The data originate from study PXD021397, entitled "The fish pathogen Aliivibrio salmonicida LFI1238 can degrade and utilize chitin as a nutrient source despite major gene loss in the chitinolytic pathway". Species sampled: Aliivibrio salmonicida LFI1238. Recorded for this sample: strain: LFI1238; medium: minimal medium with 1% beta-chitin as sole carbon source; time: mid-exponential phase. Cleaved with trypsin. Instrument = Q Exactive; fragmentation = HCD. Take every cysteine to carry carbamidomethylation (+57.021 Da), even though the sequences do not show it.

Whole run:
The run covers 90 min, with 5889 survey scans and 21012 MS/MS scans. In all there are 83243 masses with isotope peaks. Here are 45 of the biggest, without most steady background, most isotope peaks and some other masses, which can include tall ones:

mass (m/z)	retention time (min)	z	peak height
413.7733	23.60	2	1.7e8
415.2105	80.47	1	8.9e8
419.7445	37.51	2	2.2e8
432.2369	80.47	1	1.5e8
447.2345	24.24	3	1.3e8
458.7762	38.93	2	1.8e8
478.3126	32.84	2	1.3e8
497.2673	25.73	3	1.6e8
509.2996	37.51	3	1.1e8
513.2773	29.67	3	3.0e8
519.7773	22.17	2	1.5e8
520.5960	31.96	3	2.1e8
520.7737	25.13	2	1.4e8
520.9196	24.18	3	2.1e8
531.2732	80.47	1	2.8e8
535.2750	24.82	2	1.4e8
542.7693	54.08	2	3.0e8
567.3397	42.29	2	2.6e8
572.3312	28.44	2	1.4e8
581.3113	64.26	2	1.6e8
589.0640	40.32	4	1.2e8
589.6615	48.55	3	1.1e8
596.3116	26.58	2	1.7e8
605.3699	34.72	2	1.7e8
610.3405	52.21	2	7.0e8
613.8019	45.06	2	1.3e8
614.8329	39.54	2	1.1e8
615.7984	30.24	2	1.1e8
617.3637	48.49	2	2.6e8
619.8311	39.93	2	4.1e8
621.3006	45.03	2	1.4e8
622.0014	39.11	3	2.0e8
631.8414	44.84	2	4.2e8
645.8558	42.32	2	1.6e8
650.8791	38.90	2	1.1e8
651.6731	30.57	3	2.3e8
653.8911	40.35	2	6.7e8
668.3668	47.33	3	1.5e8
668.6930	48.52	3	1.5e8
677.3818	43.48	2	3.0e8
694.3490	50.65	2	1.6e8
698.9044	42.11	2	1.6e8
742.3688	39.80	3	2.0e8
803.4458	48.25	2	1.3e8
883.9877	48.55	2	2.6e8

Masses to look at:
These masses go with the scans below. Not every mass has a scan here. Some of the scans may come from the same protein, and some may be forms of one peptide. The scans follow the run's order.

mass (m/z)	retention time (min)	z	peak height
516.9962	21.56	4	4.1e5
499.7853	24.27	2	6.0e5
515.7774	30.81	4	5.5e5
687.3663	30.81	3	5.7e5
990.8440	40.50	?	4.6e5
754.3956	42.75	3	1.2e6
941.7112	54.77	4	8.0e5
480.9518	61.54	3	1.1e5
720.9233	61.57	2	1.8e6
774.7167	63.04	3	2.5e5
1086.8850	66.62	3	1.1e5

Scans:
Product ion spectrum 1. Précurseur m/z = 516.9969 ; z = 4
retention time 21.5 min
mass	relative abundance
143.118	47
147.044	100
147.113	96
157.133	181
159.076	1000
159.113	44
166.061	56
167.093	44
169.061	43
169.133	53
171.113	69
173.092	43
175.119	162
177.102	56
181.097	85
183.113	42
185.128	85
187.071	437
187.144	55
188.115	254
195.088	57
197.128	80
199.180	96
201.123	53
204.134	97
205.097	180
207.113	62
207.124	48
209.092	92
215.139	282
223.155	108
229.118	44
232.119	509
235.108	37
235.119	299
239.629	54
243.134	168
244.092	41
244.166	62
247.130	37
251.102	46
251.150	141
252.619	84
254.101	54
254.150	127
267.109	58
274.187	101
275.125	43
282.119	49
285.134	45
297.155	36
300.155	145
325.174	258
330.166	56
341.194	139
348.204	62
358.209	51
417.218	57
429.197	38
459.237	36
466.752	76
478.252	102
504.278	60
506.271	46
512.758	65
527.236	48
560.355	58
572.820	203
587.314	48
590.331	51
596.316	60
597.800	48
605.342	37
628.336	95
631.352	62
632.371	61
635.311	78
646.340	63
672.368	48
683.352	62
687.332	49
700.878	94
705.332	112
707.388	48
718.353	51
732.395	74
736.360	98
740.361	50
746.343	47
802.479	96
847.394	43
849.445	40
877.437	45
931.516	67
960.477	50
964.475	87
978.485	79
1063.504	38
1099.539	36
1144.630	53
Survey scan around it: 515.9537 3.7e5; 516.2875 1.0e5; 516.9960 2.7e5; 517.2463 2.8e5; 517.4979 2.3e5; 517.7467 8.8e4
Likeliest peptide: no reliable match
Several fragments fit a peptide of similar m/z: FGAQGGVEGLKTEVR [z=3] - y1 175.119, b2 205.097, y2 274.187, y4 504.278, y5 632.371, b8 746.343, y7 802.479, y8 931.516, y11 1144.630

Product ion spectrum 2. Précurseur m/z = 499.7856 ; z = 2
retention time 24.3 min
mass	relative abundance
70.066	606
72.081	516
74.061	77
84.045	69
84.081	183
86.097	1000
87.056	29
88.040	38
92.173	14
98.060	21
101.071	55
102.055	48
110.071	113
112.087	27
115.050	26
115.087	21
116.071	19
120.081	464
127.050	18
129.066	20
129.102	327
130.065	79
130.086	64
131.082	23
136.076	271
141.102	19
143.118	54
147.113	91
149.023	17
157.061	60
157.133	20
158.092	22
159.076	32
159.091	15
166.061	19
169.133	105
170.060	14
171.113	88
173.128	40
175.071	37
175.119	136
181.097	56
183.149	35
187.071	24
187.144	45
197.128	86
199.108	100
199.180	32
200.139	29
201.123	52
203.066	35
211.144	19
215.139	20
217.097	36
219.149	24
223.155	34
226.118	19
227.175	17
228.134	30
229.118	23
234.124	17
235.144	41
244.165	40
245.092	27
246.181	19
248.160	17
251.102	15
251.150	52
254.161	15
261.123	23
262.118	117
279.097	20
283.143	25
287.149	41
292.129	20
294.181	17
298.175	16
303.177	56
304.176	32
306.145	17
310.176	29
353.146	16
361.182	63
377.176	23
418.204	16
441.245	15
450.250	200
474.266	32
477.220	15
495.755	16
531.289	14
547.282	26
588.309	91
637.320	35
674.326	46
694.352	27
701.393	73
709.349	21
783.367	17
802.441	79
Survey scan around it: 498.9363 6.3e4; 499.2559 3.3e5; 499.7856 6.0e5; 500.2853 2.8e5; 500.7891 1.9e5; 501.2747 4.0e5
Likeliest peptide: VPTINIGER
Probability: 99%
Fragment annotation: {"70.066": "imm(P)", "72.081": "imm(V)", "74.061": "imm(T)", "84.045": "imm(E-H2O)", "86.097": "imm(L/I)", "87.056": "imm(N)", "102.055": "imm(E)", "112.087": "imm(R-NH3)", "143.118": "int. IG-CO", "158.092": "y1-NH3", "159.076": "int. GE-CO", "169.133": "a2", "171.113": "int. IG", "175.119": "y1", "181.097": "int. PT-H2O", "187.071": "int. GE", "187.144": "int. TI-CO", "197.128": "b2", "199.108": "int. PT", "200.139": "int. IN-CO", "215.139": "int. TI", "228.134": "int. IN", "298.175": "b3", "361.182": "y3", "441.245": "y8-H2O++", "450.250": "y8++", "474.266": "y4", "588.309": "y5", "701.393": "y6", "802.441": "y7"}

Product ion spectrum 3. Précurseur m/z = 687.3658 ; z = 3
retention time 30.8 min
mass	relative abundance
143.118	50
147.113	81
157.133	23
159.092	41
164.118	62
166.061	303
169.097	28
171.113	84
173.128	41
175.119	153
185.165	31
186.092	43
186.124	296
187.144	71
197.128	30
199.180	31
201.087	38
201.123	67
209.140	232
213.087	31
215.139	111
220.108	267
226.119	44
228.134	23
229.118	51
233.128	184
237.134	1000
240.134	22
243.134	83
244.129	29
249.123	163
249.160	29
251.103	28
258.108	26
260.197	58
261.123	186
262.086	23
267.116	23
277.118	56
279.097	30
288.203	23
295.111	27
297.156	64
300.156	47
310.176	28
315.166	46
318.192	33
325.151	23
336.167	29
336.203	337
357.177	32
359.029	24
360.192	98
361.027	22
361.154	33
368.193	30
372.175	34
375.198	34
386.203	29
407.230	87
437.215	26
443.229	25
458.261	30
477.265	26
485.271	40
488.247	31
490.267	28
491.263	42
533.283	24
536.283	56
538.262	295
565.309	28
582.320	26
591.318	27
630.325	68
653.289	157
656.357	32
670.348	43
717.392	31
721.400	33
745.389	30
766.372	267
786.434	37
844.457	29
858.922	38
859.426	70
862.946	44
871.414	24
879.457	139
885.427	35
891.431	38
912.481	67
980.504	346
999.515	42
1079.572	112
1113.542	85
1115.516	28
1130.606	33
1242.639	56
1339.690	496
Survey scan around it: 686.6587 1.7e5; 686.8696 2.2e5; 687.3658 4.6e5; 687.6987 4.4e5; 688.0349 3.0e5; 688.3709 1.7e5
Likeliest peptide: VHVAEGKPYVTILDYAER
Probability: 99%
Fragment annotation: {"143.118": "int. VA-CO", "171.113": "int. VA", "173.128": "int. VT-CO", "175.119": "y1", "186.124": "int. GK", "187.144": "int. TI-CO", "197.128": "int. TI-H2O", "201.087": "int. AE", "201.123": "int. VT", "209.140": "a2", "215.139": "int. TI", "229.118": "int. LD", "237.134": "b2", "251.103": "int. DY-CO", "258.108": "int. AEG", "261.123": "y4-NH3++", "279.097": "int. DY", "297.156": "b6++", "300.156": "int. VAE", "315.166": "int. EGK", "318.192": "b3-H2O", "336.203": "b3", "357.177": "int. VAEG", "360.192": "int. PYV", "375.198": "y3", "386.203": "int. AEGK", "437.215": "int. HVAE", "491.263": "b9++", "536.283": "b5", "538.262": "y4", "582.320": "b11-H2O++", "591.318": "b11++", "653.289": "y5", "670.348": "y11++", "721.400": "b7", "766.372": "y6", "862.946": "y15++", "879.457": "y7", "912.481": "y16++", "980.504": "y8", "1079.572": "y9", "1242.639": "y10", "1339.690": "y11"}
Apparently also in the isolation window: IEEIERDLDKL [z=2] - b2 243.134, y2 260.197, b3 372.175, b7 885.427, b9 1113.542, y9 1130.606

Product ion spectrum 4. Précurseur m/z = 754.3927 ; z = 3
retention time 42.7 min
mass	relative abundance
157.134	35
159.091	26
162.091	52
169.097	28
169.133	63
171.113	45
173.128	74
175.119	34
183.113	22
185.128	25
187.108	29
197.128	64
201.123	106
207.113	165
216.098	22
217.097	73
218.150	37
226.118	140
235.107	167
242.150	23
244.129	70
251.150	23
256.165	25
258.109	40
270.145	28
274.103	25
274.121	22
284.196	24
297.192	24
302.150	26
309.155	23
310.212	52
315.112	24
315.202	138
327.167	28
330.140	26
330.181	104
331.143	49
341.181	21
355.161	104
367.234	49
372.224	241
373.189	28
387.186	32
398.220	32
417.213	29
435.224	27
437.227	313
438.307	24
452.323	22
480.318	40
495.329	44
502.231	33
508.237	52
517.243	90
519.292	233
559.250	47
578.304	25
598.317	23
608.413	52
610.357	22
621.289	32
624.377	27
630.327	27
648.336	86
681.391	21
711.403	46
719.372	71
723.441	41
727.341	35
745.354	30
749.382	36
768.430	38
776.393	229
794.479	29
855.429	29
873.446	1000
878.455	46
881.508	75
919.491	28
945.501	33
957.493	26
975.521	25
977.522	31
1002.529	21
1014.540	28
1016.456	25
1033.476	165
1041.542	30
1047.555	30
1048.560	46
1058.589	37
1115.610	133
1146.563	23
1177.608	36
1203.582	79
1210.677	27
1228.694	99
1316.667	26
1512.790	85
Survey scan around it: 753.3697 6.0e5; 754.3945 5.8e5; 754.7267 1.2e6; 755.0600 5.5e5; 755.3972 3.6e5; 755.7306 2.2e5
Likeliest peptide: FSLSADKPVLGLCPGAEFGPAK
Probability: 99%
Fragment annotation: {"169.097": "int. PA", "169.133": "int. PV-CO", "171.113": "int. LG", "197.128": "int. PV", "201.123": "y2-NH3", "207.113": "a2", "217.097": "b2-H2O", "218.150": "y2", "226.118": "int. PGA", "235.107": "b2", "244.129": "int. DK", "258.109": "int. GAE", "274.103": "int. SAD", "274.121": "int. LC", "284.196": "int. LGL", "297.192": "y3-H2O", "302.150": "int. FGP", "310.212": "int. PVL", "315.112": "int. CPG", "315.202": "y3", "330.181": "b3-H2O", "331.143": "int. GLC", "341.181": "int. DKP", "355.161": "int. PGAE", "367.234": "int. PVLG", "372.224": "y4", "373.189": "int. FGPA", "387.186": "int. LSAD", "417.213": "b4-H2O", "435.224": "b4", "437.227": "y9++", "438.307": "int. KPVL", "480.318": "int. PVLGL", "502.231": "int. PGAEF", "508.237": "y10-H2O++", "517.243": "y10++", "519.292": "y5", "559.250": "int. PGAEFG", "621.289": "b6", "630.327": "y6-H2O", "648.336": "y6", "719.372": "y7", "749.382": "b7", "776.393": "y8", "855.429": "y9-H2O", "873.446": "y9", "878.455": "y17++", "945.501": "b9", "957.493": "y19++", "1016.456": "y10-NH3", "1033.476": "y10", "1058.589": "b10", "1115.610": "b11", "1146.563": "y11", "1203.582": "y12", "1210.677": "b12-H2O", "1228.694": "b12", "1316.667": "y13", "1512.790": "y15"}

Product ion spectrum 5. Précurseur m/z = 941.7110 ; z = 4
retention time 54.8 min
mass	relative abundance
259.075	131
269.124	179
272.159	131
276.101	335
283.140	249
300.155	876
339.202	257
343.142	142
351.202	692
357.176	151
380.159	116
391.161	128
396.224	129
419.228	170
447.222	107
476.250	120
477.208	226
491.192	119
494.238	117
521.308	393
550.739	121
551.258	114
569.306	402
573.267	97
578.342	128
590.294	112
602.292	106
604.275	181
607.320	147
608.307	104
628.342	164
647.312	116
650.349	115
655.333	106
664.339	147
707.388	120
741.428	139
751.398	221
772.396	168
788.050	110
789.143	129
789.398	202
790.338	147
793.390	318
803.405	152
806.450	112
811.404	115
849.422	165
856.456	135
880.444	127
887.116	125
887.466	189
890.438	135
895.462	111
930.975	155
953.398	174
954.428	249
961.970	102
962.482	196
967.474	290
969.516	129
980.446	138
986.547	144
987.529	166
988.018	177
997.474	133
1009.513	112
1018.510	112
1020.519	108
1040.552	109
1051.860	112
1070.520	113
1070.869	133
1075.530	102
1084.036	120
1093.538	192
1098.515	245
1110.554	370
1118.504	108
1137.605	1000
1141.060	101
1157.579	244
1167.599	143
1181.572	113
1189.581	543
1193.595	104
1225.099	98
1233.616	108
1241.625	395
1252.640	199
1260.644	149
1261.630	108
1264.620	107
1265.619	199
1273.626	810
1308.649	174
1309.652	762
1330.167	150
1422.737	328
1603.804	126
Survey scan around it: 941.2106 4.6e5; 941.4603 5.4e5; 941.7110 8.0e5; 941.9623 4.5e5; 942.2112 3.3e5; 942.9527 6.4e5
Likeliest peptide: VRGDTVIDCECTAEAILASVTDSQSVVFQHTVQK
Probability: 90%
Fragment annotation: {"573.267": "b10++", "628.342": "b6", "741.428": "b7", "856.456": "b8", "887.466": "y7", "895.462": "y16++", "930.975": "y17++", "969.516": "y8-NH3", "986.547": "y8", "987.529": "y18++", "1603.804": "y14"}

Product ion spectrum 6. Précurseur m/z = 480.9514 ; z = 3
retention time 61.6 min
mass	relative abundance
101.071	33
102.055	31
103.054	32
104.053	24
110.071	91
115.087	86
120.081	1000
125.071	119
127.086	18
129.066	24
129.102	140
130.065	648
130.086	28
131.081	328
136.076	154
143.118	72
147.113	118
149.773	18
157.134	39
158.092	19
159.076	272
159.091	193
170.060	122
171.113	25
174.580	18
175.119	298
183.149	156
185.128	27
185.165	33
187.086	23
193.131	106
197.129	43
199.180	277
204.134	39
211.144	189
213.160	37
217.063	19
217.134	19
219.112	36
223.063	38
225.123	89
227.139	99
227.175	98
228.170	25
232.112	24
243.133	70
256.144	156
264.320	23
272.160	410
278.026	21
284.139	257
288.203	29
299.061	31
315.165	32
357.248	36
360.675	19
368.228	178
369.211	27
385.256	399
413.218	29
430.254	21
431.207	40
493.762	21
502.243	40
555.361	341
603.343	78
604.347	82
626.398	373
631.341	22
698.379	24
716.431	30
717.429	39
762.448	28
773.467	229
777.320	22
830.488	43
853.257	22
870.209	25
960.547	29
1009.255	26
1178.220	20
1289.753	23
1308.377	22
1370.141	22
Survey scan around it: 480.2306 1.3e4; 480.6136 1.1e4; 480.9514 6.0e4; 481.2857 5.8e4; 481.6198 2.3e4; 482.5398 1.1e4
Likeliest peptide: SALIPWFAGIPIR
Probability: 99%
Fragment annotation: {"101.071": "int. AG-CO", "120.081": "imm(F)", "129.066": "int. AG", "131.081": "a2", "143.118": "int. GI-CO", "157.134": "int. AL-CO", "158.092": "y1-NH3", "159.076": "b2", "159.091": "imm(W)", "171.113": "int. GI", "175.119": "y1", "183.149": "int. IP-CO", "185.128": "int. AL", "193.131": "y3++", "199.180": "int. LI-CO", "211.144": "int. IP", "219.112": "int. FA", "227.175": "int. LI", "256.144": "int. PW-CO", "272.160": "b3", "284.139": "int. PW", "288.203": "y2", "368.228": "y3-NH3", "385.256": "y3", "431.207": "int. PWF", "502.243": "int. PWFA", "555.361": "y5", "626.398": "y6", "773.467": "y7"}

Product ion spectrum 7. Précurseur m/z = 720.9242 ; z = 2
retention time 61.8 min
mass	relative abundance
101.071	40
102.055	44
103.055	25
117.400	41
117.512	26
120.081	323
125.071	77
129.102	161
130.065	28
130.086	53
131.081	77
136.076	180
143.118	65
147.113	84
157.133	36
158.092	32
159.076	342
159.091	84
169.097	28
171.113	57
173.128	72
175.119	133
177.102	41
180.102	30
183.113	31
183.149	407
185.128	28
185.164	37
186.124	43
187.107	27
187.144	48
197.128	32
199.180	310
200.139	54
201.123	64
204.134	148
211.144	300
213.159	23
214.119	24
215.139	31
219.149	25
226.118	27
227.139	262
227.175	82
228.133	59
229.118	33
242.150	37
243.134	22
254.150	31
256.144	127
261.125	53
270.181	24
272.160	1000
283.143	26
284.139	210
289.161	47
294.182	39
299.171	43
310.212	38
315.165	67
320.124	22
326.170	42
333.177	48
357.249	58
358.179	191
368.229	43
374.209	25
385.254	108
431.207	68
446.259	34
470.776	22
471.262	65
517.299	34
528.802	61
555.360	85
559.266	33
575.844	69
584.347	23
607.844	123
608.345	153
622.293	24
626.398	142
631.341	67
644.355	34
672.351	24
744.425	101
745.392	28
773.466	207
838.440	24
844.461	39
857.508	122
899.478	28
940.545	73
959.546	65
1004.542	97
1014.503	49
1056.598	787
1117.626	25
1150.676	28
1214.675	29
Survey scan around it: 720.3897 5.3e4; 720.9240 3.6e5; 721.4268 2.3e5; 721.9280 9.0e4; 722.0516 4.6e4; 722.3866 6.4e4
The same neutral mass as scan 6, in a different charge state and at about the same time. Recurring here: scan 6's b2, b3, y1, y3, y5, y6 and y7.
Likeliest peptide: SALIPWFAGIPIR
Probability: 99%
Fragment annotation: {"120.081": "imm(F)", "131.081": "a2", "158.092": "y1-NH3", "159.076": "b2", "159.091": "imm(W)", "175.119": "y1", "242.150": "int. AGI", "254.150": "b3-H2O", "272.160": "b3", "368.229": "y3-NH3", "385.254": "y3", "431.207": "int. PWF", "528.802": "y9++", "555.360": "y5", "559.266": "int. PWFAG", "626.398": "y6", "672.351": "int. PWFAGI", "773.466": "y7", "959.546": "y8"}
Apparently also in the isolation window: LIPLM(+15.99)ILNALEGK [z=2] - y1 147.113, y2 204.134, b2 227.175, y3 333.177, y4 446.259, y5 517.299, b5 584.347, y6 631.341, y7 744.425, y8 857.508, y9 1004.542, y10 1117.626, y11 1214.675

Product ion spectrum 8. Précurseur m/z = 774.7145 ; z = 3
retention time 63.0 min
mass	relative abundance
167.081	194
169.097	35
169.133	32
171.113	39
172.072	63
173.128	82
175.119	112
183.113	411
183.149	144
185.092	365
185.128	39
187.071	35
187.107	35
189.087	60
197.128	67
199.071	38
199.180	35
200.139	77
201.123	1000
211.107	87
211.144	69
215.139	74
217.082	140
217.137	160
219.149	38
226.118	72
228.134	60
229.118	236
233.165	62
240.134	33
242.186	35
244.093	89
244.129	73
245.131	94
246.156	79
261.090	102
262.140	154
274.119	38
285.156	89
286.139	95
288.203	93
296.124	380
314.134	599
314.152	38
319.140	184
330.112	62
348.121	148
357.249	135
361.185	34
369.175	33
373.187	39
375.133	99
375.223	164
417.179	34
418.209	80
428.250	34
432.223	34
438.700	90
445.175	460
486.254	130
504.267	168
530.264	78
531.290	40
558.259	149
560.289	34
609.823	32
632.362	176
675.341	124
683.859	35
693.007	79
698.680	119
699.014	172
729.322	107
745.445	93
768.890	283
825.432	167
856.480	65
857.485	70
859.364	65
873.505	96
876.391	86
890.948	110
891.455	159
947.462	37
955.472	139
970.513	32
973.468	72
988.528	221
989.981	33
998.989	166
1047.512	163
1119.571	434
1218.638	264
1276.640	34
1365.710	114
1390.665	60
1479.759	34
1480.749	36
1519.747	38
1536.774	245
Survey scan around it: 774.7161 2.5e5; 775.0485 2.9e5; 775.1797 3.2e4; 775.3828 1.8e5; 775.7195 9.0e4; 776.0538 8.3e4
Likeliest peptide: EVPSEMIGNFVMDQLKELDK
Probability: 99%
Fragment annotation: {"167.081": "int. PS-H2O", "169.133": "int. VP-CO", "171.113": "int. IG", "172.072": "int. GN", "185.092": "int. PS", "189.087": "int. SE-CO", "197.128": "int. VP", "199.071": "int. SE-H2O", "201.123": "a2", "211.107": "b2-H2O", "217.082": "int. SE", "217.137": "int. MI-CO", "229.118": "b2", "242.186": "int. LK", "244.093": "int. DQ", "244.129": "y2-H2O", "245.131": "int. MI", "261.090": "int. EM", "262.140": "y2", "285.156": "int. IGN", "296.124": "int. PSE-H2O", "314.134": "int. PSE", "319.140": "int. GNF", "330.112": "int. SEM-H2O", "348.121": "int. SEM", "361.185": "int. NFV", "375.133": "int. MDQ", "375.223": "y3", "418.209": "int. GNFV", "428.250": "y7-H2O++", "432.223": "int. IGNF", "445.175": "int. PSEM", "486.254": "y4-H2O", "504.267": "y4", "558.259": "int. PSEMI", "560.289": "y9++", "609.823": "y10++", "632.362": "y5", "698.680": "y18+++", "699.014": "y18+++ 13C", "745.445": "y6", "768.890": "y13++", "825.432": "y14++", "856.480": "y7-NH3", "857.485": "y7-NH3 13C", "873.505": "y7", "890.948": "y15++", "891.455": "y15++ 13C", "955.472": "y16++", "970.513": "y8-H2O", "988.528": "y8", "989.981": "y17-H2O++", "998.989": "y17++", "1047.512": "y18++", "1119.571": "y9", "1218.638": "y10", "1365.710": "y11", "1479.759": "y12", "1519.747": "y13-NH3", "1536.774": "y13"}

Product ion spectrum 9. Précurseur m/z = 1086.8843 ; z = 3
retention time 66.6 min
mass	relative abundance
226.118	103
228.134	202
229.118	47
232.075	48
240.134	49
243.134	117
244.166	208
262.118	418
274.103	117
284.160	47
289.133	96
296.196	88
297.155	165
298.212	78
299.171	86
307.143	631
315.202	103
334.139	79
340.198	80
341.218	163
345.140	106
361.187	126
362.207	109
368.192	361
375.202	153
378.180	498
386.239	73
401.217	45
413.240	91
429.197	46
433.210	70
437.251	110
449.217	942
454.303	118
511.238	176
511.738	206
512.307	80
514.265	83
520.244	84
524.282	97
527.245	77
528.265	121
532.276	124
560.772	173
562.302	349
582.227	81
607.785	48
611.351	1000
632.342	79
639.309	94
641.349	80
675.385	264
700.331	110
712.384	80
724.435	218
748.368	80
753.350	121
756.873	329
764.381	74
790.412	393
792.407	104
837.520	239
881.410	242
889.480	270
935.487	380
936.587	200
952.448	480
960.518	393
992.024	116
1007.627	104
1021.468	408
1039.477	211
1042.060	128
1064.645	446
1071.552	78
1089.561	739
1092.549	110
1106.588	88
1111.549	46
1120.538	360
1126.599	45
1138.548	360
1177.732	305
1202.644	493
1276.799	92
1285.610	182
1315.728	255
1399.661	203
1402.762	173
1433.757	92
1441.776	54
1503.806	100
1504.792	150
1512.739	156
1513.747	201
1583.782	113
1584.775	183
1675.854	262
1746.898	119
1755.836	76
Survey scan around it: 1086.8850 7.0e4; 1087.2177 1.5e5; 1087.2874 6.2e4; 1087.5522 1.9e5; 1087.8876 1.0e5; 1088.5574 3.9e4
Likeliest peptide: SLVHSDNQASVFNLAGDTSLIEAVDLLAACK
Probability: 99%
Fragment annotation: {"228.134": "int. NL", "229.118": "int. DL", "232.075": "int. AC", "243.134": "int. IE", "262.118": "int. FN", "274.103": "int. GDT", "289.133": "y2-H2O", "298.212": "int. LLA", "299.171": "int. NLA", "307.143": "y2", "345.140": "int. AGDT", "361.187": "int. VFN", "375.202": "int. FNL", "378.180": "y3", "413.240": "int. IEAV", "437.251": "b4", "449.217": "y4", "511.238": "b10-H2O++", "511.738": "b10-H2O++ 13C", "520.244": "b10++", "524.282": "b5", "560.772": "b11-H2O++", "562.302": "y5", "639.309": "b6", "675.385": "y6", "700.331": "b13++", "748.368": "b14-NH3++", "753.350": "b7", "756.873": "b14++", "790.412": "y7", "881.410": "b8", "889.480": "y8", "952.448": "b9", "960.518": "y9", "1021.468": "b10-H2O", "1039.477": "b10", "1071.552": "y10-H2O", "1089.561": "y10", "1120.538": "b11-H2O", "1138.548": "b11", "1202.644": "y11", "1285.610": "b12", "1315.728": "y12", "1399.661": "b13", "1402.762": "y13", "1503.806": "y14", "1512.739": "b14", "1513.747": "b14 13C", "1583.782": "b15", "1584.775": "b15 13C", "1675.854": "y16", "1746.898": "y17", "1755.836": "b17"}

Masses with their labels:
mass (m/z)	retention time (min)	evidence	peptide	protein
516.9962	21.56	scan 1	unknown	-
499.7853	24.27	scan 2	VPTINIGER	neuC
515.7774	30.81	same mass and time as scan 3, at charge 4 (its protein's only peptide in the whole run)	VHVAEGKPYVTILDYAER	uspF (rests on one peptide)
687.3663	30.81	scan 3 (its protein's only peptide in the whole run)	VHVAEGKPYVTILDYAER	uspF (rests on one peptide)
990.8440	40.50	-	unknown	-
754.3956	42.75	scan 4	FSLSADKPVLGLCPGAEFGPAK	rfaF
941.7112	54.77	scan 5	VRGDTVIDCECTAEAILASVTDSQSVVFQHTVQK	neuC
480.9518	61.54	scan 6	SALIPWFAGIPIR	rfaF
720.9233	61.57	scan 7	SALIPWFAGIPIR	rfaF
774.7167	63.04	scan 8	EVPSEMIGNFVMDQLKELDK	nrdR
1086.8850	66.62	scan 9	SLVHSDNQASVFNLAGDTSLIEAVDLLAACK	rfaF

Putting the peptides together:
- Scans 2 and 5: 2 peptides of Polysialic acid biosynthesis protein P7 (neuC, B6EHC1). These scans cover residues 302-310 and 315-348 of its 388 residues.
- Scans 4, 6, 7 and 9: 3 peptides of lipopolysaccharide heptosyltransferase II (rfaF, B6EPB8). These scans cover residues 93-105, 175-196 and 234-264 of its 356 residues.